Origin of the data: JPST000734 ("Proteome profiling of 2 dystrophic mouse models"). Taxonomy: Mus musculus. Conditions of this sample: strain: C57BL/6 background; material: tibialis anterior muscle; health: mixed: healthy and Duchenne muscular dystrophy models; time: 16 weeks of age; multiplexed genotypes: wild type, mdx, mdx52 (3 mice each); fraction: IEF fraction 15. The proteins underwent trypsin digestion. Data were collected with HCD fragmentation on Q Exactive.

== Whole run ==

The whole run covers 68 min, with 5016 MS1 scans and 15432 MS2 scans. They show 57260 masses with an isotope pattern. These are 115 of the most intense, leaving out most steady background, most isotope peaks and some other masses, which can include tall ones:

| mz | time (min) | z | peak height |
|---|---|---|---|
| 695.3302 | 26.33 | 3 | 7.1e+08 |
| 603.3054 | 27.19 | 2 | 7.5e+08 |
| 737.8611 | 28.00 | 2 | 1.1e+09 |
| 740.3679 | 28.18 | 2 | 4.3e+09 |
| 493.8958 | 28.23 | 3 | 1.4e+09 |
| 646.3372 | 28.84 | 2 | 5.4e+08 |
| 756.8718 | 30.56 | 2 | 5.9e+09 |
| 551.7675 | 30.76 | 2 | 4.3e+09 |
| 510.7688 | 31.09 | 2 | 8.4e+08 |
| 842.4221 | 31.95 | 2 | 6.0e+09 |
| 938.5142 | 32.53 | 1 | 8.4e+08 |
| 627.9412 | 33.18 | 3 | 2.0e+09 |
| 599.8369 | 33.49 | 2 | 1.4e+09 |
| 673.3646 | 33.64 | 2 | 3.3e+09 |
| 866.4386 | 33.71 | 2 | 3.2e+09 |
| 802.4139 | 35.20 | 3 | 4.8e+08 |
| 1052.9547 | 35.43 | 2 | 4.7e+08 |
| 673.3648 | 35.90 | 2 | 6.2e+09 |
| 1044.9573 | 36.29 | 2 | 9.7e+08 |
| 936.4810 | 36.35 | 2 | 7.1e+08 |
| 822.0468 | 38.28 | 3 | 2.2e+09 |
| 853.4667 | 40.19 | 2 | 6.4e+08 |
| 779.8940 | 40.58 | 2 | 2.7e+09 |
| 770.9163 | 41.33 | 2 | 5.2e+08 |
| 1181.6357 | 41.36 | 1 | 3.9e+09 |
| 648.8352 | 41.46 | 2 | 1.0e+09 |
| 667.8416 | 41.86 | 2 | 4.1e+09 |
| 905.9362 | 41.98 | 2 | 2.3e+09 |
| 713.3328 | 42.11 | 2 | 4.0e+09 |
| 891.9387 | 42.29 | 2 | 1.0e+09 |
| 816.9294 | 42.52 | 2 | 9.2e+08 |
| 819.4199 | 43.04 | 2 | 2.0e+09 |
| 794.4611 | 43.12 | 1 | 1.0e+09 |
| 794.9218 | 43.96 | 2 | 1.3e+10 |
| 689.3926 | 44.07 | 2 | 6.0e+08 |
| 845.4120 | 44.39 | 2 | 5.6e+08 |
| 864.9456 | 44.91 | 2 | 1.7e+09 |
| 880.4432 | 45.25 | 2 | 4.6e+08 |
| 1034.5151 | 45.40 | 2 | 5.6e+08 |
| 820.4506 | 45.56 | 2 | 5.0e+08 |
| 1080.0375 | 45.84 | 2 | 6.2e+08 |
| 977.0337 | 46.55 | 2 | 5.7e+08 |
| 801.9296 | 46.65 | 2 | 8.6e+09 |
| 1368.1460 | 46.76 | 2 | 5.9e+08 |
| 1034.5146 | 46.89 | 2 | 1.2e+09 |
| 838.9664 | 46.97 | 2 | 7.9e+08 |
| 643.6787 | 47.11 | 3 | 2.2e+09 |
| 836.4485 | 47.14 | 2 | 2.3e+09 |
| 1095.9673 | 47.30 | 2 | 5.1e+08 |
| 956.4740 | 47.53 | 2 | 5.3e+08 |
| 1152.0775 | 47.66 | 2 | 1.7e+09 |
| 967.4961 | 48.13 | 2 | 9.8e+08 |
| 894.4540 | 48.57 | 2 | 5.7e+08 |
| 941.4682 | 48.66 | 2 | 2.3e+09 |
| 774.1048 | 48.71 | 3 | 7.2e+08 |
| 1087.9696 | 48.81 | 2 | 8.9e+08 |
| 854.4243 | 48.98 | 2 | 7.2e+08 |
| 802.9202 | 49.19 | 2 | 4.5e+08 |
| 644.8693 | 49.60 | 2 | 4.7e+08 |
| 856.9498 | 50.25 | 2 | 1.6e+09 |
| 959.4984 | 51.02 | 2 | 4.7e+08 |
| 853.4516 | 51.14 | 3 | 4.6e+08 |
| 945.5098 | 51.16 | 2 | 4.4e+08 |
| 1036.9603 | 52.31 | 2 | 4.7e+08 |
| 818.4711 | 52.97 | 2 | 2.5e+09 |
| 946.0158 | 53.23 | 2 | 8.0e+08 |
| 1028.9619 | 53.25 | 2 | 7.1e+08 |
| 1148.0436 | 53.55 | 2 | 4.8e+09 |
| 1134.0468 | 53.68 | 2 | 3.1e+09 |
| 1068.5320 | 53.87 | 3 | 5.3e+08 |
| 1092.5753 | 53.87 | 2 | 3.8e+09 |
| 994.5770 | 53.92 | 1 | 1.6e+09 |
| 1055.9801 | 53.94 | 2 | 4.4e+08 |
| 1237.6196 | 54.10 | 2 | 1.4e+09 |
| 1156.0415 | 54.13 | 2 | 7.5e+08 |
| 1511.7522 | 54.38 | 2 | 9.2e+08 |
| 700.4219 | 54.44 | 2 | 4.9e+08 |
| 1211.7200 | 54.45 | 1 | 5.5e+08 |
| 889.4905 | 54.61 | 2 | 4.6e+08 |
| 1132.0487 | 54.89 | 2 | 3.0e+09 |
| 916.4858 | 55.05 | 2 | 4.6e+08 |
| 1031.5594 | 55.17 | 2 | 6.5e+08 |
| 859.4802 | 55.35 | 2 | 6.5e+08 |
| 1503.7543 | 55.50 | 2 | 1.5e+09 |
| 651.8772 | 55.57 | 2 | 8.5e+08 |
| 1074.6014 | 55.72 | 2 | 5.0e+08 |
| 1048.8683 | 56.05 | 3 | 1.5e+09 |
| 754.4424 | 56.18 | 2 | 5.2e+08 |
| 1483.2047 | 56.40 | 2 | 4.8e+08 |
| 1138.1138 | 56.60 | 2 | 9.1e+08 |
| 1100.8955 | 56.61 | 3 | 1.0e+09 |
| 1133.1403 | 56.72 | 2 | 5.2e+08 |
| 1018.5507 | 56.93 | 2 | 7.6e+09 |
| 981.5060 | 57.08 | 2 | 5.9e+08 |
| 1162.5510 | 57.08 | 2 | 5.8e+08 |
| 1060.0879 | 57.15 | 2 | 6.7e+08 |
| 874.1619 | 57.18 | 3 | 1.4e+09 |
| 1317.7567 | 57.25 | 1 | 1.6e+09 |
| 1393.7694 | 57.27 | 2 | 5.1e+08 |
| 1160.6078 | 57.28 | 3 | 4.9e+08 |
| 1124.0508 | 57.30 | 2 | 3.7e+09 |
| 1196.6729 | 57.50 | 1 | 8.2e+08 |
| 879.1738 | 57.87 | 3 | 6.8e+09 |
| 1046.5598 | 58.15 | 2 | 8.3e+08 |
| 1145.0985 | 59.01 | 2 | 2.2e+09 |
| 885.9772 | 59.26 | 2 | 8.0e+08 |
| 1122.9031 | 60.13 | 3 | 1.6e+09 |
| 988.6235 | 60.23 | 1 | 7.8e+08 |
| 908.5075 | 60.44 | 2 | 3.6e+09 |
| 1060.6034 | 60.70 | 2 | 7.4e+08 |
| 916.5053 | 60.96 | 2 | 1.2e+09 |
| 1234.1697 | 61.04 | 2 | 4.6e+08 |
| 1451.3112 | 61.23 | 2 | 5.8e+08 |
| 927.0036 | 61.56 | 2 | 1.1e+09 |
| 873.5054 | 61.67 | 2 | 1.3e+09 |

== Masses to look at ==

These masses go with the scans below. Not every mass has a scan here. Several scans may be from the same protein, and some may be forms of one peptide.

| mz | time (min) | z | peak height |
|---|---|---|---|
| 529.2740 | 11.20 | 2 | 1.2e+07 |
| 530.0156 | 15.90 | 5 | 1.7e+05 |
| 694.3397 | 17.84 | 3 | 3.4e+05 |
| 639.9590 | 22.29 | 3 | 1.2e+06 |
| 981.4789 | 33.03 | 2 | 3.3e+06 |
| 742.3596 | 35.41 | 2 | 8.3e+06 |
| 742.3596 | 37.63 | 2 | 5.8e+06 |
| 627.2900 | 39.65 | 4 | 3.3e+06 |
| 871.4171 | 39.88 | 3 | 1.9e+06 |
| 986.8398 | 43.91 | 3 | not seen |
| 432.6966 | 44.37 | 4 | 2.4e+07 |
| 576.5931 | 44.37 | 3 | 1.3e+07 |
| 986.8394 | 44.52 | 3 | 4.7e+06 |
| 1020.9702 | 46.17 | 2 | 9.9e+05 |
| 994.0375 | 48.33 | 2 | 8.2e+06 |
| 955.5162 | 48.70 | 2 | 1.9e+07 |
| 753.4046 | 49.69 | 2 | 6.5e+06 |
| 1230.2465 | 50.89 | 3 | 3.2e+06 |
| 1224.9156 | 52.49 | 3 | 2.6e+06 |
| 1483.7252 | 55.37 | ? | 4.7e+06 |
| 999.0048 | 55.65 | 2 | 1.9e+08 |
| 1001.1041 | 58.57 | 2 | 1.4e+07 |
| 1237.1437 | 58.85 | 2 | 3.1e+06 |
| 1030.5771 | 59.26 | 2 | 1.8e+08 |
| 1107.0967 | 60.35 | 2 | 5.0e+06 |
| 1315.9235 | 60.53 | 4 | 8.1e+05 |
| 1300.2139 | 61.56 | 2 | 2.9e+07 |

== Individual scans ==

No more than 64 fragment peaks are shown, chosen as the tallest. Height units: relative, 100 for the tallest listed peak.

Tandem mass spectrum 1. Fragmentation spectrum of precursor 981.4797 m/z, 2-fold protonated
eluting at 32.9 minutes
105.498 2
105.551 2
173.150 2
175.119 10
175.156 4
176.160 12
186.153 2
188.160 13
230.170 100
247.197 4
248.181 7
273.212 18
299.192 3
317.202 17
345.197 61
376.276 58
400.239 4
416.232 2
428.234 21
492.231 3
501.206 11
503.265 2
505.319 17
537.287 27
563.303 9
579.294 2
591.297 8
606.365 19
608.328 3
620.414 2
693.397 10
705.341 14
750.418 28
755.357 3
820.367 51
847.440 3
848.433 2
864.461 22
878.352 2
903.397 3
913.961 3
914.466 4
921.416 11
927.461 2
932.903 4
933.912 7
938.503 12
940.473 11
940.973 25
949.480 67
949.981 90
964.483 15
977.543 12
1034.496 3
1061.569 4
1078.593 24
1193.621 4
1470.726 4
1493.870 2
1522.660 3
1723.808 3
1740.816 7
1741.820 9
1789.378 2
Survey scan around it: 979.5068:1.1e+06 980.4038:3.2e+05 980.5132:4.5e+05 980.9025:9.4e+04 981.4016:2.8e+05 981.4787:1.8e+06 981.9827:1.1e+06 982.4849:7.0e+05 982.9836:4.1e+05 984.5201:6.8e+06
Possible peptides: {"(+229.16)-DM(+15.99)YNDTLNGSTEK(+229.16)": 0.99}
From: KH domain-containing RNA-binding protein QKI (Qki, Q9QYS9)
Annotated peaks: 230.170 -> tag ion, 317.202 -> a1, 345.197 -> b1, 376.276 -> y1, 428.234 -> b2-CH4SO, 492.231 -> b2, 505.319 -> y2, 591.297 -> b3-CH4SO, 606.365 -> y3, 693.397 -> y4, 705.341 -> b4-CH4SO, 750.418 -> y5, 820.367 -> b5-CH4SO, 847.440 -> y6-NH3, 864.461 -> y6, 921.416 -> b6-CH4SO, 949.480 -> prec-CH4SO^2, 949.981 -> prec-CH4SO^2 M+1, 977.543 -> y7, 1034.496 -> b7-CH4SO, 1061.569 -> y8-NH3, 1078.593 -> y8, 1193.621 -> y9, 1470.726 -> y11

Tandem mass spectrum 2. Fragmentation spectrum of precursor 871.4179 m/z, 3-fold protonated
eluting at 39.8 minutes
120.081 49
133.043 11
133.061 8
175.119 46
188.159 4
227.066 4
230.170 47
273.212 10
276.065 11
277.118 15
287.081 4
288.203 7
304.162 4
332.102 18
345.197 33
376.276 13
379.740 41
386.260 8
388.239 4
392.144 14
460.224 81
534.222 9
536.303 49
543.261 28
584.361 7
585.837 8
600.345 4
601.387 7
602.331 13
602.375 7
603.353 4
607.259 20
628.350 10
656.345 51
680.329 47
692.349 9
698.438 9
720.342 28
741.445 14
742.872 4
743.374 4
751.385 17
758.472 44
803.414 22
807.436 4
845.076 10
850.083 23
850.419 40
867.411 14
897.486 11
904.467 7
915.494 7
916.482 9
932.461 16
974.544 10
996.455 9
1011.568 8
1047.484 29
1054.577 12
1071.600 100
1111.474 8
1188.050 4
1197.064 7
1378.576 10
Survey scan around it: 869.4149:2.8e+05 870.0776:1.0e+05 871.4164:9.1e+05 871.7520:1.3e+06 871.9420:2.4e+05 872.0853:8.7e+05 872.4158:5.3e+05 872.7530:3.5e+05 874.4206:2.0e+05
Possible peptides: {"(+229.16)-DDM(+15.99)IFEDC(+57.02)GNVPSEPK(+229.16)ER": 0.99}
From: Sodium/potassium-transporting ATPase subunit beta-1 (Atp1b1, P14094)
Annotated peaks: 120.081 -> immonium F, 133.043 -> immonium C(cam), 175.119 -> y1, 230.170 -> tag ion, 276.065 -> internal DC(+57.02), 277.118 -> internal FE, 304.162 -> y2, 332.102 -> internal C(+57.02)GN, 345.197 -> b1, 379.740 -> y4^2, 392.144 -> internal FED, 460.224 -> b2, 536.303 -> y7^2, 543.261 -> b3-CH4SO, 584.361 -> internal EPK(+229.16), 585.837 -> y8^2, 607.259 -> b3, 656.345 -> b4-CH4SO, 692.349 -> a4, 720.342 -> b4, 741.445 -> y4-NH3, 742.872 -> y11-NH3^2, 743.374 -> y11-NH3^2 M+1, 751.385 -> y11^2, 758.472 -> y4, 803.414 -> b5-CH4SO, 850.083 -> prec-CH4SO^3, 850.419 -> prec-CH4SO^3 M+1, 867.411 -> b5, 897.486 -> internal PSEPK(+229.16)E, 932.461 -> b6-CH4SO, 974.544 -> y6, 996.455 -> b6, 1047.484 -> b7-CH4SO, 1054.577 -> y7-NH3, 1071.600 -> y7, 1111.474 -> b7, 1378.576 -> b10-CH4SO

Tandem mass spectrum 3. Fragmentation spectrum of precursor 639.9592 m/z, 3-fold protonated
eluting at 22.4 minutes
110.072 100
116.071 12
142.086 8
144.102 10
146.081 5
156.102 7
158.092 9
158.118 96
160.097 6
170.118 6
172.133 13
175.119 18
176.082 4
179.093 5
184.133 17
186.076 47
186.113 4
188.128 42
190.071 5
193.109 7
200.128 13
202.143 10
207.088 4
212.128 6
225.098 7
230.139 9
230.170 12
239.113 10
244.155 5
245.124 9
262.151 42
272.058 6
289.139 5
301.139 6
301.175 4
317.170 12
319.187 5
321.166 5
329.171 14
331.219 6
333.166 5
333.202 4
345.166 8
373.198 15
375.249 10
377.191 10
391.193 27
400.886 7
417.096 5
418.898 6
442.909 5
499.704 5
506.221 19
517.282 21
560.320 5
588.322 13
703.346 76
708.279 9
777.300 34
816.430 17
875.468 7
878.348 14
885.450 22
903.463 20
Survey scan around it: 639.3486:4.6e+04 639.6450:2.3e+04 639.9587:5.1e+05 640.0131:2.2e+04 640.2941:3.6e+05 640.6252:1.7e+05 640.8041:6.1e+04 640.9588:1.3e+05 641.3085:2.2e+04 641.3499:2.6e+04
Possible peptides: {"(+229.16)-TGEADLSHTS(-18.01)SDDESR": 0.65, "(+229.16)-TGEADLSHTSSD(-18.01)DESR": 0.20, "(+229.16)-TGEADLSHTSS(-18.01)DDESR": 0.05}
Same sequence; the site is what is uncertain.
From: Obscurin (Obscn, A2AAJ9)
Annotated peaks (best match): 110.072 -> immonium H, 158.092 -> y1-NH3, 175.119 -> y1, 207.088 -> internal SH-H2O, 225.098 -> internal SH, 230.170 -> tag ion, 239.113 -> internal HT, 245.124 -> y2-NH3, 262.151 -> y2, 331.219 -> b1, 391.193 -> y3, 506.221 -> y4, 517.282 -> b3, 588.322 -> b4, 703.346 -> b5, 708.279 -> y6, 777.300 -> y7, 816.430 -> b6, 875.468 -> a7, 878.348 -> y8, 885.450 -> b7-H2O, 903.463 -> b7

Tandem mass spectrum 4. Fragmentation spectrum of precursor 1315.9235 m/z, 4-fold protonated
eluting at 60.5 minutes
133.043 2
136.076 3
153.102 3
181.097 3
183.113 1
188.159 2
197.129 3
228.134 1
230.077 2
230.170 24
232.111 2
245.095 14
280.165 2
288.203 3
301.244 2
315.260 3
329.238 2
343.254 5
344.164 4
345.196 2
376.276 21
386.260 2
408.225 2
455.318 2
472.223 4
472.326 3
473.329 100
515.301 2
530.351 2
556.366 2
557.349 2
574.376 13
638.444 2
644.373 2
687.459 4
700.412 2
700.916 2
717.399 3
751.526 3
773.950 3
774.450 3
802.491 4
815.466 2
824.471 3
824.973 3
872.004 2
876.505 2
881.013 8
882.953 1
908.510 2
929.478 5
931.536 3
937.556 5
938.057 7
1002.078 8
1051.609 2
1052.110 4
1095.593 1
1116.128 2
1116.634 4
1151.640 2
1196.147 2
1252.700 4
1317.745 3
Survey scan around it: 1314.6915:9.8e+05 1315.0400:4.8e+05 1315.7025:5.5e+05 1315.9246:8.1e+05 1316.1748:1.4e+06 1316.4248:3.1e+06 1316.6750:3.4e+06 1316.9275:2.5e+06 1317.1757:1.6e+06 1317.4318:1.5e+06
Possible peptides: {"(+229.16)-VGETTPDK(+229.16)LFTLIEVEC(+57.02)LGAC(+57.02)VNAPM(+15.99)VQINDNYYEDLTPK(+229.16)": 0.99}
From: NADH dehydrogenase [ubiquinone] flavoprotein 2, mitochondrial (Ndufv2, Q9D6J6)
Annotated peaks: 133.043 -> immonium C(cam), 136.076 -> immonium Y, 228.134 -> internal VQ, 230.077 -> internal ND, 230.170 -> tag ion, 245.095 -> internal PM(+15.99), 301.244 -> a1, 329.238 -> b1, 344.164 -> internal PM(+15.99)V, 376.276 -> y1, 386.260 -> b2, 455.318 -> y2-H2O, 472.223 -> internal PM(+15.99)VQ, 473.329 -> y2, 515.301 -> b3, 556.366 -> y3-H2O, 557.349 -> y3-NH3, 574.376 -> y3, 687.459 -> y4, 700.412 -> b9^2, 700.916 -> b9^2 M+1, 717.399 -> b5, 773.950 -> b10^2, 774.450 -> b10^2 M+1, 802.491 -> y5, 815.466 -> b11-H2O^2, 824.471 -> b11^2, 824.973 -> b11^2 M+1, 872.004 -> b12-H2O^2, 881.013 -> b12^2, 929.478 -> b7, 931.536 -> y6, 937.556 -> b13^2, 938.057 -> b13^2 M+1, 1002.078 -> b14^2, 1051.609 -> b15^2, 1052.110 -> b15^2 M+1, 1116.128 -> b16^2, 1116.634 -> b16^2 M+1, 1196.147 -> b17^2, 1252.700 -> b18^2

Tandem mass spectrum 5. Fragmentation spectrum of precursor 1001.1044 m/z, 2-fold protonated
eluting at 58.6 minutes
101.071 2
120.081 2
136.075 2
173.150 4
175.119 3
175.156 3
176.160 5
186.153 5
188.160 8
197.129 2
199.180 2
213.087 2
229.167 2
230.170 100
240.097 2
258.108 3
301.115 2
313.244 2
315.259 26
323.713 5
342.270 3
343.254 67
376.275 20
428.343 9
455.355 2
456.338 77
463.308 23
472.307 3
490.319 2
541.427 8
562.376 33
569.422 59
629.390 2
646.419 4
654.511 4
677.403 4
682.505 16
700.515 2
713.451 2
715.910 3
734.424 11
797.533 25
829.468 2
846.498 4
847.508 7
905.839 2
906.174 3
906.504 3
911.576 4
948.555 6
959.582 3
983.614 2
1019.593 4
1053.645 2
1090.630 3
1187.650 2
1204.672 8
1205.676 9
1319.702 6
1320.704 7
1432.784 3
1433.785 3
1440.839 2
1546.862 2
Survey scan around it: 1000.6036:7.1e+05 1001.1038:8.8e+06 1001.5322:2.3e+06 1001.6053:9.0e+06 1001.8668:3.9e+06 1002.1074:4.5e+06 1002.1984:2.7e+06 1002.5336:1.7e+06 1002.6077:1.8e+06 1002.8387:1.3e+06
Possible peptides: {"(+229.16)-LLLIN(+0.98)NAATLGDVSK(+229.16)": 0.99}
From: Sepiapterin reductase (Spr, Q91XH5)
Annotated peaks: 230.170 -> tag ion, 301.115 -> internal N(+0.98)NA, 315.259 -> a1, 343.254 -> b1, 376.275 -> y1, 428.343 -> a2, 456.338 -> b2, 463.308 -> y2, 541.427 -> a3, 562.376 -> y3, 569.422 -> b3, 654.511 -> a4, 677.403 -> y4, 682.505 -> b4, 734.424 -> y5, 797.533 -> b5, 847.508 -> y6, 911.576 -> b6, 948.555 -> y7, 1019.593 -> y8, 1053.645 -> b8, 1090.630 -> y9, 1187.650 -> y10-NH3, 1204.672 -> y10, 1205.676 -> y10 M+1, 1319.702 -> y11, 1320.704 -> y11 M+1, 1432.784 -> y12, 1433.785 -> y12 M+1

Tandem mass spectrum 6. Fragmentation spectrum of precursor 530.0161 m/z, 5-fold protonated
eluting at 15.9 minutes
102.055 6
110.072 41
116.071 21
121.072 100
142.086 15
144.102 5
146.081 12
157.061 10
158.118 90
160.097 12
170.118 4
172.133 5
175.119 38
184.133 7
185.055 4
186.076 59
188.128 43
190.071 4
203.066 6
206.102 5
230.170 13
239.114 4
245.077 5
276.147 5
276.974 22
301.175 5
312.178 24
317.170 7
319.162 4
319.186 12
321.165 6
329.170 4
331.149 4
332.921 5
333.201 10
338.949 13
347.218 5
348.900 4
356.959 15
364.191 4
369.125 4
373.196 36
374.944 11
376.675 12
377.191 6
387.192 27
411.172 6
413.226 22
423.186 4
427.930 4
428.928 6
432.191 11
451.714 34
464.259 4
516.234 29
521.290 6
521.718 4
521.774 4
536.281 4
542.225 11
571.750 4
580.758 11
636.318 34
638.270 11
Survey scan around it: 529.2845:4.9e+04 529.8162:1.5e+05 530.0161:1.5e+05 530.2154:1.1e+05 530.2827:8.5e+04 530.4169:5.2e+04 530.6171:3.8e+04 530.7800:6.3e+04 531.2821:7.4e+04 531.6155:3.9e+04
Possible peptides: {"(+229.16)-YQDHEEEDDGDSDEDSHTHR via the M+1 peak": 0.65, "(+229.16)-YQDHEEEN(+0.98)DGDSDEDSHTHR via the M+1 peak": 0.25}
Annotated peaks (best match): 102.055 -> immonium E, 110.072 -> immonium H, 175.119 -> y1, 230.170 -> tag ion, 312.178 -> y2, 319.162 -> y5^2, 376.675 -> y6^2, 387.192 -> b4^2, 413.226 -> y3, 432.191 -> y7-H2O^2, 451.714 -> b5^2, 516.234 -> b6^2, 521.290 -> b2, 542.225 -> y9^2, 571.750 -> b7-H2O^2, 580.758 -> b7^2, 636.318 -> b3, 638.270 -> b8^2

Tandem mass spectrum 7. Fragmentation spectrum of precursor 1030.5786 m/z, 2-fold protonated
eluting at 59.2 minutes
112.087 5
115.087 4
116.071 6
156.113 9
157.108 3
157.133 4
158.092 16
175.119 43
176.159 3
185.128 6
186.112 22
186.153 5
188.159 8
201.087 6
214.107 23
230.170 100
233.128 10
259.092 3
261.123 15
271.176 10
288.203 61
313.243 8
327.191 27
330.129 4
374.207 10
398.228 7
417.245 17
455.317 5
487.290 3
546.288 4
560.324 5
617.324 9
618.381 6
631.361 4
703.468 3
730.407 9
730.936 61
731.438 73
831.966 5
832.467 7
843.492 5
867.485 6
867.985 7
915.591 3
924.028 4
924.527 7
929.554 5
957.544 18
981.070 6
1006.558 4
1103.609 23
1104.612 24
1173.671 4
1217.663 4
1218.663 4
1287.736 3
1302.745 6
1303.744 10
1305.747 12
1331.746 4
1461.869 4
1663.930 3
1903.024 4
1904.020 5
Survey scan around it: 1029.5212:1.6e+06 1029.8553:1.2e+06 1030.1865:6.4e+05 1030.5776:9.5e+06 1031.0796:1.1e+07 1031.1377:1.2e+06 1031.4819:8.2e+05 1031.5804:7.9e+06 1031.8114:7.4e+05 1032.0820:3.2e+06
Possible peptides: {"(+229.16)-ILASDK(+100.02)PYILAEELR": 0.85}
From: Alpha-actinin-2 (Actn2, Q9JI91)
Annotated peaks: 112.087 -> immonium R-NH3, 157.108 -> y1-H2O, 158.092 -> y1-NH3, 175.119 -> y1, 230.170 -> tag ion, 271.176 -> y2-NH3, 288.203 -> y2, 330.129 -> internal AEE, 374.207 -> internal PYI, 417.245 -> y3, 487.290 -> internal PYIL, 546.288 -> y4, 617.324 -> y5, 730.407 -> y6, 843.492 -> y7, 929.554 -> a6, 957.544 -> b6, 1006.558 -> y8, 1103.609 -> y9, 1104.612 -> y9 M+1, 1217.663 -> b8, 1218.663 -> b8 M+1

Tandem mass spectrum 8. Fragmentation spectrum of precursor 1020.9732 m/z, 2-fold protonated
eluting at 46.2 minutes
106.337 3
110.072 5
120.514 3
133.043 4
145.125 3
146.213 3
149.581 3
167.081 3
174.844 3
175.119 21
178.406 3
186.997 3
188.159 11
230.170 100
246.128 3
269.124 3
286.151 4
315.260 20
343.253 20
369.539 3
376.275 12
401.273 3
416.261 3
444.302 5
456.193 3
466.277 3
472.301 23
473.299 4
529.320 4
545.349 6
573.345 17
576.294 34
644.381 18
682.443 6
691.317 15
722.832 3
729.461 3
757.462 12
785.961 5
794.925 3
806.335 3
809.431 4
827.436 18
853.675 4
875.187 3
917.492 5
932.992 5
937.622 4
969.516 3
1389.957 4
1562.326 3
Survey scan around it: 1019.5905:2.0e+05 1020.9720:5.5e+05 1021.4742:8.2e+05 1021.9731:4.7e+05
Possible peptides: {"(+229.16)-LETALC(+57.02)SC(+57.02)ADDC(+57.02)LQR": 0.99}
From: Ectonucleotide pyrophosphatase/phosphodiesterase family member 3 (Enpp3, Q6DYE8)
Annotated peaks: 133.043 -> immonium C(cam), 175.119 -> y1, 230.170 -> tag ion, 286.151 -> y2-NH3, 315.260 -> a1, 343.253 -> b1, 416.261 -> y3, 444.302 -> a2, 472.301 -> b2, 545.349 -> a3, 573.345 -> b3, 576.294 -> y4, 644.381 -> b4, 691.317 -> y5, 757.462 -> b5, 806.335 -> y6, 917.492 -> b6

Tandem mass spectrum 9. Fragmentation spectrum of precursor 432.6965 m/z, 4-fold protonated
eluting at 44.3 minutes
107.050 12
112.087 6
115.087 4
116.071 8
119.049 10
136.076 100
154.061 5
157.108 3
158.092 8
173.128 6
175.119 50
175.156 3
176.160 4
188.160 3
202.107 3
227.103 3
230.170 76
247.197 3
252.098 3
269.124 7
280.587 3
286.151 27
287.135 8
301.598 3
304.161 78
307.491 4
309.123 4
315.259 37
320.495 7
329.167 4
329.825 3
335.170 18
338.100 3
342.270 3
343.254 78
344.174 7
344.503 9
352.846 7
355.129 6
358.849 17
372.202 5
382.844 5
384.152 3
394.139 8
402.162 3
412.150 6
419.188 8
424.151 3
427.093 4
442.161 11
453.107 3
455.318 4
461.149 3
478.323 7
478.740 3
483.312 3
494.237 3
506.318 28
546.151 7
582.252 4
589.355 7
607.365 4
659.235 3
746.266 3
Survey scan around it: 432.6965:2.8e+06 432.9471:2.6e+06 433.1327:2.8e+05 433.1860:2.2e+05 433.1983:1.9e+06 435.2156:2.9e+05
Possible peptides: {"(+229.16)-IYTSIGEDYDER with a calcium ion in place of two protons (+37.947 Da) (unlocalised)": 0.90}
From: Prohibitin 1 (Phb1, P67778)
Annotated peaks: 112.087 -> immonium R-NH3, 136.076 -> immonium Y, 157.108 -> y1-H2O, 158.092 -> y1-NH3, 175.119 -> y1, 230.170 -> tag ion, 286.151 -> y2-H2O, 287.135 -> y2-NH3, 304.161 -> y2, 315.259 -> a1, 343.254 -> b1, 402.162 -> y3-NH3, 419.188 -> y3, 461.149 -> y7^2, 478.323 -> a2, 506.318 -> b2, 582.252 -> y4, 589.355 -> b3-H2O, 607.365 -> b3

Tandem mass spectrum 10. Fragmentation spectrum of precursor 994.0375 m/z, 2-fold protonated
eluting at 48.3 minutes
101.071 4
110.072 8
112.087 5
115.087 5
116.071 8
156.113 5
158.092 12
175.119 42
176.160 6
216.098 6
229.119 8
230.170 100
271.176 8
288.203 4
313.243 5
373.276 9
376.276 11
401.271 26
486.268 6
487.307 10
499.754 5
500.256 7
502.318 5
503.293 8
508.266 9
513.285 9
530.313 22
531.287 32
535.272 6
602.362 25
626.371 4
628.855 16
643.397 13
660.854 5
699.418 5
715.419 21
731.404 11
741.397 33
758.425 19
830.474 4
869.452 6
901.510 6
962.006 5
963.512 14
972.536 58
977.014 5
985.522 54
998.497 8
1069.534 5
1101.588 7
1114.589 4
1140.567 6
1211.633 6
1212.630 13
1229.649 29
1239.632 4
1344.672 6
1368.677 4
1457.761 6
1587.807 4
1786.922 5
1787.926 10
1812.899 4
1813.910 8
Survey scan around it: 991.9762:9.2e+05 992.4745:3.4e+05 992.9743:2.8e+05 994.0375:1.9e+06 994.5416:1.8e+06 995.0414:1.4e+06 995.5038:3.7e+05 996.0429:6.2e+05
Possible peptides: {"(+229.16)-AQTLDQW(+31.99)LEQHK(+229.16)": 0.35}
From: NmrA-like family domain-containing protein 1 (Nmral1, Q8K2T1), if the peptide is right
Annotated peaks: 101.071 -> immonium Q, 110.072 -> immonium H, 230.170 -> tag ion, 376.276 -> y1, 401.271 -> a2, 502.318 -> a3, 513.285 -> b3-NH3, 530.313 -> b3, 626.371 -> b4-NH3, 643.397 -> b4, 741.397 -> b5-NH3, 758.425 -> b5, 869.452 -> b6-NH3, 985.522 -> prec-NH3^2, 1101.588 -> y6, 1211.633 -> y7-H2O, 1212.630 -> y7-NH3, 1229.649 -> y7, 1344.672 -> y8, 1457.761 -> y9

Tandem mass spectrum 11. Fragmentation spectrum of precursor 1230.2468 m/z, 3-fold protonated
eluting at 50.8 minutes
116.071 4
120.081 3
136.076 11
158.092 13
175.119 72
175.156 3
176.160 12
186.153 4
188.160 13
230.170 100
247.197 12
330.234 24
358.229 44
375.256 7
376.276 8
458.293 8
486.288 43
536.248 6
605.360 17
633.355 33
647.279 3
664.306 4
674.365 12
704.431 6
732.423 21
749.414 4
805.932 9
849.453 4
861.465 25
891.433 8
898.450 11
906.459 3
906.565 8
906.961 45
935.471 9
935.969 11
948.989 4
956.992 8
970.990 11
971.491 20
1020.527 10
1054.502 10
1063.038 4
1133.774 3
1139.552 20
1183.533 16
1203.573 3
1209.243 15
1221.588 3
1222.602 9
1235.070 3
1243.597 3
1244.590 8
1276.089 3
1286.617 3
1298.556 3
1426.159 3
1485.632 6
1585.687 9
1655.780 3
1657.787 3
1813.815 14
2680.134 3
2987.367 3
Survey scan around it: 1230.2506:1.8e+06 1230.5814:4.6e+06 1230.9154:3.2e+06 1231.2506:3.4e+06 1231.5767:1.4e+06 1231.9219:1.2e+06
Possible peptides: {"(+229.16)-QQFVEYDK(+229.16)NSDGAVTWDEYNIQM(+15.99)YDR": 0.99}
From: Reticulocalbin-2 (Rcn2, Q8BP92)
Annotated peaks: 120.081 -> immonium F, 136.076 -> immonium Y, 158.092 -> y1-NH3, 175.119 -> y1, 230.170 -> tag ion, 330.234 -> a1, 358.229 -> b1, 458.293 -> a2, 486.288 -> b2, 536.248 -> y4-CH4SO, 605.360 -> a3, 633.355 -> b3, 664.306 -> y5-CH4SO, 674.365 -> internal DK(+229.16)NS, 704.431 -> a4, 732.423 -> b4, 805.932 -> b9^2, 849.453 -> b10^2, 861.465 -> b5, 891.433 -> y7-CH4SO, 898.450 -> b11-NH3^2, 906.961 -> b11^2, 935.471 -> b12^2, 935.969 -> b12^2 M+1, 970.990 -> b13^2, 971.491 -> b13^2 M+1, 1020.527 -> b14^2, 1139.552 -> b7, 1183.533 -> y9-CH4SO, 1298.556 -> y10-CH4SO, 1585.687 -> y12-CH4SO

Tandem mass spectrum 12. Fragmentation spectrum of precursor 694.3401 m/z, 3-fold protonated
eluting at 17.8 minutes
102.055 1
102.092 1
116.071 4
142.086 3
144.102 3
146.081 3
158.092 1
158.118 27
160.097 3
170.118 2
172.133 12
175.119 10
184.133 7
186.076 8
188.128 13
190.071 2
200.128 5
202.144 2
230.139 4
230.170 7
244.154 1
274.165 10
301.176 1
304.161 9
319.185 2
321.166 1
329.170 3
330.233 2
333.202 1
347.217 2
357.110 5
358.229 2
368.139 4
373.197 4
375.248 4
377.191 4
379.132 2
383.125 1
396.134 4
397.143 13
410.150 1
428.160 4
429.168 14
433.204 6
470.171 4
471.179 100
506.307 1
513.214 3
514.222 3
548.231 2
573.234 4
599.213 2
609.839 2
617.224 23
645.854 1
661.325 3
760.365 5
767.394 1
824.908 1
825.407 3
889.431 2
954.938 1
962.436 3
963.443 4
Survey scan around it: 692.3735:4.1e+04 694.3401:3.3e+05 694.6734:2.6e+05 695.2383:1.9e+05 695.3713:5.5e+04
Possible peptides: {"(+229.16)-QGTEDTK(+229.16)AEDDEER": 0.90}
From: Kelch-like protein 40 (Klhl40, Q9D783)
Annotated peaks: 102.055 -> immonium E, 158.092 -> y1-NH3, 175.119 -> y1, 230.170 -> tag ion, 304.161 -> y2, 330.233 -> a1, 358.229 -> b1, 433.204 -> y3, 548.231 -> y4, 609.839 -> b7^2, 661.325 -> y9^2, 760.365 -> b5, 767.394 -> b10^2, 824.908 -> b11^2, 889.431 -> b12^2

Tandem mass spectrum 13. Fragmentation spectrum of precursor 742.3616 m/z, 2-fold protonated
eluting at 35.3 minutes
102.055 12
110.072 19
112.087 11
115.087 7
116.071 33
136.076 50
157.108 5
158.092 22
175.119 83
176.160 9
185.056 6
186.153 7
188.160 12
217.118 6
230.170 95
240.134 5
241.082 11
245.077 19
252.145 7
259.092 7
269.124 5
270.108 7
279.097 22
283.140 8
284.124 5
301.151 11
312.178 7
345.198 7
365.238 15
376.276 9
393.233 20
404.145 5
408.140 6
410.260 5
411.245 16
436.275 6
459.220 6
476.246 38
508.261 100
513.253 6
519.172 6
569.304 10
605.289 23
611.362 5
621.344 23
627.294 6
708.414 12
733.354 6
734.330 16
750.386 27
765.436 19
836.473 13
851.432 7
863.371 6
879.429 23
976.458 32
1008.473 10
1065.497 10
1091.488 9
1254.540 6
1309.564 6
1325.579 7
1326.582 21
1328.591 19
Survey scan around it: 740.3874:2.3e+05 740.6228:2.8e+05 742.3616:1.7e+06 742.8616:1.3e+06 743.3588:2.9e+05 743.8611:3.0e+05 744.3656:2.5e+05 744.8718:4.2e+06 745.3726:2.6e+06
Possible peptides: {"(+229.16)-YDIEEEGTE(+14.02)R": 0.90}
From: Obscurin (Obscn, A2AAJ9)
Annotated peaks: 102.055 -> immonium E, 112.087 -> immonium R-NH3, 136.076 -> immonium Y, 157.108 -> y1-H2O, 158.092 -> y1-NH3, 175.119 -> y1, 230.170 -> tag ion, 241.082 -> internal EE-H2O, 259.092 -> internal EE, 301.151 -> y2-NH3, 365.238 -> a1, 393.233 -> b1, 459.220 -> y4-NH3, 476.246 -> y4, 508.261 -> b2, 605.289 -> y5, 621.344 -> b3, 733.354 -> prec-H2O^2, 734.330 -> y6, 750.386 -> b4, 851.432 -> a5, 863.371 -> y7, 879.429 -> b5, 976.458 -> y8, 1008.473 -> b6, 1065.497 -> b7, 1091.488 -> y9

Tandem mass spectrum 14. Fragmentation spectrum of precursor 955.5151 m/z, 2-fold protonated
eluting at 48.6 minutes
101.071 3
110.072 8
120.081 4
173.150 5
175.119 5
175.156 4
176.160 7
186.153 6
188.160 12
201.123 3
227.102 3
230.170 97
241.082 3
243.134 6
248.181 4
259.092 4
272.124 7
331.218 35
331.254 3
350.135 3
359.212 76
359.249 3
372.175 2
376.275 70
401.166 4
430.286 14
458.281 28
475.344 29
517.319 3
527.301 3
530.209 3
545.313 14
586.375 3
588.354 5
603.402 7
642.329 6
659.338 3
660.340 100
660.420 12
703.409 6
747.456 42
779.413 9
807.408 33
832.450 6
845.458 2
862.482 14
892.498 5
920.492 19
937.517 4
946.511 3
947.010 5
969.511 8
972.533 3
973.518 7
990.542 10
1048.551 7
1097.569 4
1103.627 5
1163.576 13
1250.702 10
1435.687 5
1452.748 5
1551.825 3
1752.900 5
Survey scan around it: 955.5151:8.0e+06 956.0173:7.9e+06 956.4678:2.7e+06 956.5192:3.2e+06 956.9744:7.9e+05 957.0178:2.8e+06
Possible peptides: {"(+229.16)-EVSDFIQDSGQVK(+229.16)": 0.99}
From: Sperm-associated antigen 7 (Spag7, Q7TNE3)
Annotated peaks: 101.071 -> immonium Q, 120.081 -> immonium F, 230.170 -> tag ion, 331.218 -> a1, 350.135 -> internal SDF, 359.212 -> b1, 359.249 -> y1-NH3, 376.275 -> y1, 430.286 -> a2, 458.281 -> b2, 475.344 -> y2, 517.319 -> a3, 527.301 -> b3-H2O, 545.313 -> b3, 586.375 -> y3-NH3, 603.402 -> y3, 642.329 -> b4-H2O, 660.340 -> b4, 660.420 -> y4, 747.456 -> y5, 779.413 -> a5, 807.408 -> b5, 845.458 -> y6-NH3, 862.482 -> y6, 892.498 -> a6, 920.492 -> b6, 946.511 -> prec-H2O^2, 947.010 -> prec-NH3^2, 972.533 -> y7-H2O, 973.518 -> y7-NH3, 990.542 -> y7, 1048.551 -> b7, 1103.627 -> y8, 1163.576 -> b8, 1250.702 -> y9, 1435.687 -> b11, 1452.748 -> y11, 1551.825 -> y12

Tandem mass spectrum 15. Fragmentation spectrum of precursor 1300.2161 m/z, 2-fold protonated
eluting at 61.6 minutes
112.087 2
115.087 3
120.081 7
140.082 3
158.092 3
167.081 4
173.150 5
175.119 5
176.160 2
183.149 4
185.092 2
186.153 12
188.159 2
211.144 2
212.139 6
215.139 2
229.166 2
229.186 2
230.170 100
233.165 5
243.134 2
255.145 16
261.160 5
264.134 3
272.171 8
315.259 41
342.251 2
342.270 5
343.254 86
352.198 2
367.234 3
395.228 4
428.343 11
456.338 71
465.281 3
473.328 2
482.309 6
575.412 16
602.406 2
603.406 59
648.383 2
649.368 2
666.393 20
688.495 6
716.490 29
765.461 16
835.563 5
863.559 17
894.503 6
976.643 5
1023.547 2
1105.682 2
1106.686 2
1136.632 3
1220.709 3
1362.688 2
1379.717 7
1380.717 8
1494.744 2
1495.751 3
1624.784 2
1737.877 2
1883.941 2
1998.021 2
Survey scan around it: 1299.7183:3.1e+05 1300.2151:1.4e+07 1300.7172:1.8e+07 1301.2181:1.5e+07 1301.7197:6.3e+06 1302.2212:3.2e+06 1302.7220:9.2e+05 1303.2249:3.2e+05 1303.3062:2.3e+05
Possible peptides: {"(+229.16)-LLFLFLEDNELEEVPSPLPR": 0.99}
From: Keratocan (Kera, O35367)
Annotated peaks: 112.087 -> immonium R-NH3, 120.081 -> immonium F, 158.092 -> y1-NH3, 167.081 -> internal PS-H2O, 175.119 -> y1, 183.149 -> internal PL-CO, 185.092 -> internal PS, 211.144 -> internal PL, 215.139 -> internal LE-CO, 230.170 -> tag ion, 233.165 -> internal LF-CO, 243.134 -> internal LE, 255.145 -> y2-NH3, 261.160 -> internal LF, 272.171 -> y2, 315.259 -> a1, 343.254 -> b1, 395.228 -> internal PSPL, 428.343 -> a2, 456.338 -> b2, 465.281 -> y4-NH3, 482.309 -> y4, 575.412 -> a3, 603.406 -> b3, 648.383 -> y6-H2O, 649.368 -> y6-NH3, 666.393 -> y6, 688.495 -> a4, 716.490 -> b4, 765.461 -> y7, 835.563 -> a5, 863.559 -> b5, 894.503 -> y8, 976.643 -> b6, 1023.547 -> y9, 1105.682 -> b7, 1106.686 -> b7 M+1, 1136.632 -> y10, 1220.709 -> b8, 1362.688 -> y12-NH3, 1379.717 -> y12, 1380.717 -> y12 M+1, 1494.744 -> y13, 1495.751 -> y13 M+1, 1883.941 -> y16

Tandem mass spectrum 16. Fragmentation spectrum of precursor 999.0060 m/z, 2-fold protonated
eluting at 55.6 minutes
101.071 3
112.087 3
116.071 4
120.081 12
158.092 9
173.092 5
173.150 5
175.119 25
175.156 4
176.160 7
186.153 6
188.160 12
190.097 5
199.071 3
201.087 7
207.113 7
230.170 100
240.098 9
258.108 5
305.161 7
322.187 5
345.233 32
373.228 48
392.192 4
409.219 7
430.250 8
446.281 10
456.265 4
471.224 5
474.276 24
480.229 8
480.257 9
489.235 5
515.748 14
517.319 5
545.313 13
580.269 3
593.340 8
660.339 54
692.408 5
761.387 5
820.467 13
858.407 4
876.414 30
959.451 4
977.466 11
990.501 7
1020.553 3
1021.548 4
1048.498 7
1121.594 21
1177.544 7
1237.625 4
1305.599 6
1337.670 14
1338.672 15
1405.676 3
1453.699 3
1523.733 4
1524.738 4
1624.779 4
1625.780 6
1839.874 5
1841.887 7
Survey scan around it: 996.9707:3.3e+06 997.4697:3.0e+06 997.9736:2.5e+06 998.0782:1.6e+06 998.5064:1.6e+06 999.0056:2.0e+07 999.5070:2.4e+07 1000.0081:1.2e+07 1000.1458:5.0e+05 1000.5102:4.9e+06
Possible peptides: {"(+229.16)-E(+14.02)TADTDTAEQVIASFR": 0.90}
From: Alpha-actinin-2 (Actn2, Q9JI91)
Annotated peaks: 101.071 -> immonium Q, 112.087 -> immonium R-NH3, 120.081 -> immonium F, 158.092 -> y1-NH3, 173.092 -> internal TA, 175.119 -> y1, 201.087 -> internal AE, 230.170 -> tag ion, 240.098 -> internal EQ-H2O, 258.108 -> internal EQ, 305.161 -> y2-NH3, 322.187 -> y2, 345.233 -> a1, 373.228 -> b1, 392.192 -> y3-NH3, 409.219 -> y3, 446.281 -> a2, 456.265 -> b2-H2O, 474.276 -> b2, 480.257 -> y4, 517.319 -> a3, 545.313 -> b3, 593.340 -> y5, 660.339 -> b4, 692.408 -> y6, 761.387 -> b5, 820.467 -> y7, 858.407 -> b6-H2O, 876.414 -> b6, 959.451 -> b7-H2O, 977.466 -> b7, 1020.553 -> y9, 1021.548 -> y9 M+1, 1048.498 -> b8, 1121.594 -> y10, 1177.544 -> b9, 1305.599 -> b10, 1337.670 -> y12, 1338.672 -> y12 M+1, 1523.733 -> y14, 1524.738 -> y14 M+1, 1624.779 -> y15, 1625.780 -> y15 M+1

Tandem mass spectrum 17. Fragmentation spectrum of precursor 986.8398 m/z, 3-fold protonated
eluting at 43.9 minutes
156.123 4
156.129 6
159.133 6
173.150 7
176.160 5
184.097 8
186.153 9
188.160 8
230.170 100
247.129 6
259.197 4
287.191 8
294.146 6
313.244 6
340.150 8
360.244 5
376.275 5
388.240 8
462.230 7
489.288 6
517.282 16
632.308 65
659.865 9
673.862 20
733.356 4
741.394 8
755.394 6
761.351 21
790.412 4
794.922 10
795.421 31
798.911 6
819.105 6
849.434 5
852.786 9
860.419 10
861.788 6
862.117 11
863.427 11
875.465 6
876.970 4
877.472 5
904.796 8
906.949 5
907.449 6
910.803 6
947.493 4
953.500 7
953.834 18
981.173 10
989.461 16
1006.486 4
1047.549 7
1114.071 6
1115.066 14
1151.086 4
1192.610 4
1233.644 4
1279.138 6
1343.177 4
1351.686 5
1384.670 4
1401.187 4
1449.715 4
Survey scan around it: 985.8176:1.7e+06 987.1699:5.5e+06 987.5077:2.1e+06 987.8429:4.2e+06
Possible peptides: {"(+229.16)-GTEDEVEK(+229.16)YSESVK(+100.02)DAQEK(+229.16)": 0.75}
From: Tropomyosin beta chain (Tpm2, P58774), if the peptide is right
Annotated peaks: 230.170 -> tag ion, 259.197 -> a1, 287.191 -> b1, 360.244 -> a2, 376.275 -> y1, 388.240 -> b2, 489.288 -> a3, 517.282 -> b3, 632.308 -> b4, 673.862 -> b8^2, 733.356 -> a5, 755.394 -> b9^2, 761.351 -> b5, 798.911 -> b10^2, 860.419 -> b6, 863.427 -> b11^2, 906.949 -> b12^2, 907.449 -> b12^2 M+1, 989.461 -> b7, 1047.549 -> y6, 1233.644 -> y8, 1449.715 -> y10

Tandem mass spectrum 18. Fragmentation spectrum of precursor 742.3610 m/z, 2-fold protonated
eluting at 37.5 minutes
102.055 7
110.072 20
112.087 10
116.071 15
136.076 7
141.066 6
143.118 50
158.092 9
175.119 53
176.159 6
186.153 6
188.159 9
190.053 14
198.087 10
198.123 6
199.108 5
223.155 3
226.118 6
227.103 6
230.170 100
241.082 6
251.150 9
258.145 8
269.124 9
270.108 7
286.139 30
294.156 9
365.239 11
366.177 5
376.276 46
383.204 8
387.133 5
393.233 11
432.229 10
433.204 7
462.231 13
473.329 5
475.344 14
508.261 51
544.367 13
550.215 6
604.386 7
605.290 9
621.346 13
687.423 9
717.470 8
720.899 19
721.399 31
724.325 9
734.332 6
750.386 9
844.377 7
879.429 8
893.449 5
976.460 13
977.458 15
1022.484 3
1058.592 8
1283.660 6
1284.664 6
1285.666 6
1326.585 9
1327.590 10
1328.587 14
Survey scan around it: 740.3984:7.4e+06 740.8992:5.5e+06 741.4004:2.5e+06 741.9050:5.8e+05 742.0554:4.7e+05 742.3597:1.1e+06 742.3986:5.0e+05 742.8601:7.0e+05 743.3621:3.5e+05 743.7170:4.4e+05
Same precursor as scan 13, but 2 min later. A modification may sit on another residue here, which would move the fragments between the two sites. Shared peaks include scan 13's b2, b3, b4, b5, y1, y5, y6 and y8.
Possible peptides: {"(+229.16)-YDIEEE(+14.02)GTER": 0.85}
From: Obscurin (Obscn, A2AAJ9)
Annotated peaks: 102.055 -> immonium E, 112.087 -> immonium R-NH3, 136.076 -> immonium Y, 158.092 -> y1-NH3, 175.119 -> y1, 230.170 -> tag ion, 365.239 -> a1, 393.233 -> b1, 462.231 -> y4, 508.261 -> b2, 605.290 -> y5, 621.346 -> b3, 734.332 -> y6, 750.386 -> b4, 879.429 -> b5, 976.460 -> y8, 977.458 -> y8 M+1, 1022.484 -> b6

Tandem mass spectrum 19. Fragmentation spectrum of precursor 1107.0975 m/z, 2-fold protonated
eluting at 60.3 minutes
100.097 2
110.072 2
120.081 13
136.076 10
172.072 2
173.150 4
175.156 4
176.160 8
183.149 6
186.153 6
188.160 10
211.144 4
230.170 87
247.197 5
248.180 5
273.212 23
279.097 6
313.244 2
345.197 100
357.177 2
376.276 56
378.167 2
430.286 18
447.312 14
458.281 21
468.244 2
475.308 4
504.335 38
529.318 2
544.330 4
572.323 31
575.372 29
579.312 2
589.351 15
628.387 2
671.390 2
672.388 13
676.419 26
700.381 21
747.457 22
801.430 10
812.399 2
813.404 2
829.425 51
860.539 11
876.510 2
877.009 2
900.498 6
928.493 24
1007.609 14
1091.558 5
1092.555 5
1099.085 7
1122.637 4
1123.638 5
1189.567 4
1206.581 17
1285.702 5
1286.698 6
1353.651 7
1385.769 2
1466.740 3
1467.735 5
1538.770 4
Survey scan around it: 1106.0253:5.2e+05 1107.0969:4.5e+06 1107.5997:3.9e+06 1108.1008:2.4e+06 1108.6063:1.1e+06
Possible peptides: {"(+229.16)-DINQEVYN(+0.98)FLATAGAK(+229.16)": 0.99}
From: Aconitate hydratase, mitochondrial (Aco2, Q99KI0)
Annotated peaks: 120.081 -> immonium F, 136.076 -> immonium Y, 230.170 -> tag ion, 279.097 -> internal YN(+0.98), 345.197 -> b1, 357.177 -> internal QEV, 376.276 -> y1, 378.167 -> internal VYN(+0.98), 430.286 -> a2, 447.312 -> y2, 458.281 -> b2, 504.335 -> y3, 544.330 -> a3, 572.323 -> b3, 575.372 -> y4, 672.388 -> a4, 676.419 -> y5, 700.381 -> b4, 747.457 -> y6, 801.430 -> a5, 812.399 -> b5-NH3, 829.425 -> b5, 860.539 -> y7, 900.498 -> a6, 928.493 -> b6, 1007.609 -> y8, 1091.558 -> b7, 1092.555 -> b7 M+1, 1122.637 -> y9, 1123.638 -> y9 M+1, 1189.567 -> b8-NH3, 1206.581 -> b8, 1285.702 -> y10, 1286.698 -> y10 M+1, 1353.651 -> b9, 1466.740 -> b10, 1467.735 -> b10 M+1

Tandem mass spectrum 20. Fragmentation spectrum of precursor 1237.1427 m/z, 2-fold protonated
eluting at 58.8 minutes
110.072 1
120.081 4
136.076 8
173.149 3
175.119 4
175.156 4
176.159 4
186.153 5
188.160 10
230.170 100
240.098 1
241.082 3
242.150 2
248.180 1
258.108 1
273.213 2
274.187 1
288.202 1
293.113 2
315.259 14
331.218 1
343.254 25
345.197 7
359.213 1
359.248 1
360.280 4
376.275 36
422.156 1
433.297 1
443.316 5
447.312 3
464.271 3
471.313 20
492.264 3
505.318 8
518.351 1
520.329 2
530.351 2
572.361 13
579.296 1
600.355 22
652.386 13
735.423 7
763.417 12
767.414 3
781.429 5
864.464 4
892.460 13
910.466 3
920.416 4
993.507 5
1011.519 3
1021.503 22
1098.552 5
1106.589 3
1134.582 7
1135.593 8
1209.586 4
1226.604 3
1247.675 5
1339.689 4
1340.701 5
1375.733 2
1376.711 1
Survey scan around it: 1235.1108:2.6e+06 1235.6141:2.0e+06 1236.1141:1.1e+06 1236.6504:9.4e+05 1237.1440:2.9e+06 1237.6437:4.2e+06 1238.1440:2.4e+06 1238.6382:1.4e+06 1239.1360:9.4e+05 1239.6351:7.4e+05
Possible peptides: {"(+229.16)-LQEYEEIIQSTEEFEK(+229.16)": 0.99}
From: Centromere/kinetochore protein zw10 homolog (Zw10, O54692)
Annotated peaks: 120.081 -> immonium F, 136.076 -> immonium Y, 230.170 -> tag ion, 240.098 -> internal QE-H2O, 242.150 -> internal IQ, 258.108 -> internal QE, 293.113 -> internal EY, 315.259 -> a1, 343.254 -> b1, 359.248 -> y1-NH3, 376.275 -> y1, 422.156 -> internal EYE, 443.316 -> a2, 471.313 -> b2, 505.318 -> y2, 572.361 -> a3, 600.355 -> b3, 652.386 -> y3, 735.423 -> a4, 763.417 -> b4, 781.429 -> y4, 864.464 -> a5, 892.460 -> b5, 910.466 -> y5, 993.507 -> y6-H2O, 1011.519 -> y6, 1021.503 -> b6, 1098.552 -> y7, 1106.589 -> a7, 1134.582 -> b7, 1135.593 -> b7 M+1, 1209.586 -> y8-NH3, 1226.604 -> y8, 1247.675 -> b8, 1339.689 -> y9, 1340.701 -> y9 M+1, 1375.733 -> b9

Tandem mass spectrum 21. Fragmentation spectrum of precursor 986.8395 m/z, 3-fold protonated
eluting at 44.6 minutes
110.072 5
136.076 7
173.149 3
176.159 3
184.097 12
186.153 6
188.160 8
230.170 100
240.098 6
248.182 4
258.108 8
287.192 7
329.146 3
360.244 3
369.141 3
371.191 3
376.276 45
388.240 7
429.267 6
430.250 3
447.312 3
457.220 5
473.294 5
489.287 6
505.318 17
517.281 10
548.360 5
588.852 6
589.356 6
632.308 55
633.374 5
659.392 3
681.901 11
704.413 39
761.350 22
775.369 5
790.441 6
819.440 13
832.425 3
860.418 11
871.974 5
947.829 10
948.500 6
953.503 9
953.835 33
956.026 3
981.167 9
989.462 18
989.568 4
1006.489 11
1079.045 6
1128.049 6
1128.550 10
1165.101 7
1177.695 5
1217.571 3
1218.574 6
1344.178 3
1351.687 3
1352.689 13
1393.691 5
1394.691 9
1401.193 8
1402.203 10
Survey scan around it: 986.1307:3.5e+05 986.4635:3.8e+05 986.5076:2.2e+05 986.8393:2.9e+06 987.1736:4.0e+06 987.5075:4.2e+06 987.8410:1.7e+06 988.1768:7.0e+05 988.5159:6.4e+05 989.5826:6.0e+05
Possible peptides: {"(+229.16)-GTEDEVEK(+100.02)YSESVK(+229.16)DAQEK(+229.16)": 0.90}
From: Tropomyosin beta chain (Tpm2, P58774)
Annotated peaks: 136.076 -> immonium Y, 230.170 -> tag ion, 240.098 -> internal QE-H2O, 258.108 -> internal QE, 287.192 -> b1, 329.146 -> internal AQE, 360.244 -> a2, 376.276 -> y1, 388.240 -> b2, 473.294 -> internal K(+229.16)D, 489.287 -> a3, 505.318 -> y2, 517.281 -> b3, 588.852 -> y6^2, 589.356 -> y6^2 M+1, 632.308 -> b4, 633.374 -> y3, 659.392 -> internal SVK(+229.16)D, 681.901 -> y8^2, 704.413 -> y4, 761.350 -> b5, 819.440 -> y5, 832.425 -> a6, 860.418 -> b6, 981.167 -> prec-NH3^3, 989.462 -> b7, 1128.049 -> b15^2, 1128.550 -> b15^2 M+1, 1217.571 -> b8

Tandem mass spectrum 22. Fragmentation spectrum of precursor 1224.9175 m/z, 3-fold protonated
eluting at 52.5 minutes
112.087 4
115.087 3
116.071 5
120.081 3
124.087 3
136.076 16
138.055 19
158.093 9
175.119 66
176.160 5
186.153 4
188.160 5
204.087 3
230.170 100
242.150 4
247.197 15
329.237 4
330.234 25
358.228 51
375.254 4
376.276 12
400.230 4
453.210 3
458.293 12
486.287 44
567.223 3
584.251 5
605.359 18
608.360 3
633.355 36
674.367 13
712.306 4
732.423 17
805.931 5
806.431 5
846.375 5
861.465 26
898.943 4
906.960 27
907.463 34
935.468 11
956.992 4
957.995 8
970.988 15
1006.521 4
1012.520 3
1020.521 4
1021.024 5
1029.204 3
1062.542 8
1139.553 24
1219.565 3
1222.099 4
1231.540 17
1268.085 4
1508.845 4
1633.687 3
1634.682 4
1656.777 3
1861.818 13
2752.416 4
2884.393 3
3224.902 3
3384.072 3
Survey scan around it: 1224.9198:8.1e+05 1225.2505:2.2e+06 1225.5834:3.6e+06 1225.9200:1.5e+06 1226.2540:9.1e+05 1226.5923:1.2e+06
Compared with scan 11, the neutral mass is about 15.99 Da lighter. The peaks in common include scan 11's b5, b7, b9^2, b11^2, b12^2, b13^2, b14^2 and y1.
Possible peptides: {"(+229.16)-QQFVEYDK(+229.16)NSDGAVTWDEYNIQMYDR": 0.99}
From: Reticulocalbin-2 (Rcn2, Q8BP92)
Annotated peaks: 112.087 -> immonium R-NH3, 120.081 -> immonium F, 136.076 -> immonium Y, 158.093 -> y1-NH3, 175.119 -> y1, 230.170 -> tag ion, 242.150 -> internal IQ, 330.234 -> a1, 358.228 -> b1, 453.210 -> y3, 458.293 -> a2, 486.287 -> b2, 567.223 -> y4-NH3, 584.251 -> y4, 605.359 -> a3, 633.355 -> b3, 674.367 -> internal DK(+229.16)NS, 712.306 -> y5, 732.423 -> b4, 805.931 -> b9^2, 806.431 -> b9^2 M+1, 861.465 -> b5, 906.960 -> b11^2, 907.463 -> b11^2 M+1, 935.468 -> b12^2, 970.988 -> b13^2, 1006.521 -> b6-H2O, 1020.521 -> b14^2, 1021.024 -> b14^2 M+1, 1062.542 -> b15-NH3^2, 1139.553 -> b7, 1231.540 -> y9, 1633.687 -> y12, 1634.682 -> y12 M+1

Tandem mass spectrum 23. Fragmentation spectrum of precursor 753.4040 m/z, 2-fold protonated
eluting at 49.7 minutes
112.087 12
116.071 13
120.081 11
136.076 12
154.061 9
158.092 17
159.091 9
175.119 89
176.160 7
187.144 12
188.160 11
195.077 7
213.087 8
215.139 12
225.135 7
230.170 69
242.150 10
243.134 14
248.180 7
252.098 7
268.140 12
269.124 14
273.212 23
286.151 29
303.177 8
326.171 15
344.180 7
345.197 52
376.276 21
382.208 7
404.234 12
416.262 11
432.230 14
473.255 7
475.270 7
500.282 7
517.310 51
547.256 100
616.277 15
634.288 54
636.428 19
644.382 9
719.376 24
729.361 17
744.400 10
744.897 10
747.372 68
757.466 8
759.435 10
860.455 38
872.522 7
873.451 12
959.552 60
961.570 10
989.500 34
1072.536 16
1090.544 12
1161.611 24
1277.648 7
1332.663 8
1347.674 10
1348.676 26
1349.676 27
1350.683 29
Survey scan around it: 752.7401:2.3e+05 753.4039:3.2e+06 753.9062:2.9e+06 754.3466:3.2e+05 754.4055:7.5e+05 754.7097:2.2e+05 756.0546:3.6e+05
Possible peptides: {"(+229.16)-DSDSILETLQR": 0.99}
From: NADH dehydrogenase [ubiquinone] flavoprotein 2, mitochondrial (Ndufv2, Q9D6J6)
Annotated peaks: 112.087 -> immonium R-NH3, 158.092 -> y1-NH3, 175.119 -> y1, 187.144 -> internal TL-CO, 215.139 -> internal TL, 230.170 -> tag ion, 242.150 -> internal LQ, 243.134 -> internal LE, 286.151 -> y2-NH3, 303.177 -> y2, 326.171 -> internal LET-H2O, 344.180 -> internal LET, 345.197 -> b1, 404.234 -> a2, 416.262 -> y3, 432.230 -> b2, 500.282 -> y4-NH3, 517.310 -> y4, 547.256 -> b3, 616.277 -> b4-H2O, 634.288 -> b4, 719.376 -> a5, 729.361 -> b5-H2O, 744.400 -> prec-H2O^2, 744.897 -> prec-NH3^2, 747.372 -> b5, 759.435 -> y6, 860.455 -> b6, 872.522 -> y7, 959.552 -> y8, 989.500 -> b7, 1072.536 -> b8-H2O, 1090.544 -> b8, 1161.611 -> y10

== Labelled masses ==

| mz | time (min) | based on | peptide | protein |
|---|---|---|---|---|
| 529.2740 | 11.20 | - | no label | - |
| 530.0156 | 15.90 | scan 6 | (+229.16)-YQDHEEEDDGDSDEDSHTHR via the M+1 peak (uncertain) | - |
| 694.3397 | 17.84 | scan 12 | (+229.16)-QGTEDTK(+229.16)AEDDEER | Klhl40 |
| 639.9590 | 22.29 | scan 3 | (+229.16)-TGEADLSHTS(-18.01)SDDESR (site uncertain) | Obscn |
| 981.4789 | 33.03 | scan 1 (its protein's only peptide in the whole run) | (+229.16)-DM(+15.99)YNDTLNGSTEK(+229.16) | Qki (rests on one peptide) |
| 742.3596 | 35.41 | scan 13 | (+229.16)-YDIEEEGTE(+14.02)R | Obscn |
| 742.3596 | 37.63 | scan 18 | (+229.16)-YDIEEE(+14.02)GTER | Obscn |
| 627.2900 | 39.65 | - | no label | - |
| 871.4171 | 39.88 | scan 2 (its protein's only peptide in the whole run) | (+229.16)-DDM(+15.99)IFEDC(+57.02)GNVPSEPK(+229.16)ER | Atp1b1 (rests on one peptide) |
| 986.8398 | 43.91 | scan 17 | (+229.16)-GTEDEVEK(+229.16)YSESVK(+100.02)DAQEK(+229.16) (uncertain) | Tpm2, if the peptide is right |
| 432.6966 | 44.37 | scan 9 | (+229.16)-IYTSIGEDYDER, carrying a calcium ion in place of two protons (+37.947 Da) at an undetermined site | Phb1 |
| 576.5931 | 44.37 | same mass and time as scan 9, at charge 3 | (+229.16)-IYTSIGEDYDER and a calcium ion in place of two protons (+37.947 Da), position not fixed by the fragments | Phb1 |
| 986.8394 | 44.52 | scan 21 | (+229.16)-GTEDEVEK(+100.02)YSESVK(+229.16)DAQEK(+229.16) | Tpm2 |
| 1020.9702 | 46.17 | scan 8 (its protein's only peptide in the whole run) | (+229.16)-LETALC(+57.02)SC(+57.02)ADDC(+57.02)LQR | Enpp3 (rests on one peptide) |
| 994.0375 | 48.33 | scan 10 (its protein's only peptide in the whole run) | (+229.16)-AQTLDQW(+31.99)LEQHK(+229.16) (only a guess) | Nmral1, if the peptide is right (rests on one peptide) |
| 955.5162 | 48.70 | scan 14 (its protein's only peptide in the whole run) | (+229.16)-EVSDFIQDSGQVK(+229.16) | Spag7 (rests on one peptide) |
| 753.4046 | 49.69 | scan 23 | (+229.16)-DSDSILETLQR | Ndufv2 |
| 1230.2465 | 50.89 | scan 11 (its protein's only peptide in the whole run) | (+229.16)-QQFVEYDK(+229.16)NSDGAVTWDEYNIQM(+15.99)YDR | Rcn2 (rests on one peptide) |
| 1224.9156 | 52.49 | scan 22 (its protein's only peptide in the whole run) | (+229.16)-QQFVEYDK(+229.16)NSDGAVTWDEYNIQMYDR | Rcn2 (rests on one peptide) |
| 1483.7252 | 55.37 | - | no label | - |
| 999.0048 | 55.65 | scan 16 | (+229.16)-E(+14.02)TADTDTAEQVIASFR | Actn2 |
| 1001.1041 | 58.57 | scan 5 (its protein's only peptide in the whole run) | (+229.16)-LLLIN(+0.98)NAATLGDVSK(+229.16) | Spr (rests on one peptide) |
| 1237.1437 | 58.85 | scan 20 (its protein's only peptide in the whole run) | (+229.16)-LQEYEEIIQSTEEFEK(+229.16) | Zw10 (rests on one peptide) |
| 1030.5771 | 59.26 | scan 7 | (+229.16)-ILASDK(+100.02)PYILAEELR | Actn2 |
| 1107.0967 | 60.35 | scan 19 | (+229.16)-DINQEVYN(+0.98)FLATAGAK(+229.16) | Aco2 |
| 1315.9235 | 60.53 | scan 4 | (+229.16)-VGETTPDK(+229.16)LFTLIEVEC(+57.02)LGAC(+57.02)VNAPM(+15.99)VQINDNYYEDLTPK(+229.16) | Ndufv2 |
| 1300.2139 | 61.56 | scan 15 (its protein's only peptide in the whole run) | (+229.16)-LLFLFLEDNELEEVPSPLPR | Kera (rests on one peptide) |

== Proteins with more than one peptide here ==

- Scans 3, 13 and 18: 2 peptides of Obscurin (Obscn, A2AAJ9). These scans cover residues 376-385 and 5744-5759 of its 8886 residues.
- Scans 4 and 23: 2 peptides of NADH dehydrogenase [ubiquinone] flavoprotein 2, mitochondrial (Ndufv2, Q9D6J6). These scans cover residues 143-153 and 159-198 of its 248 residues.
- Scans 7 and 16: 2 peptides of Alpha-actinin-2 (Actn2, Q9JI91). These scans cover residues 821-851 of its 894 residues.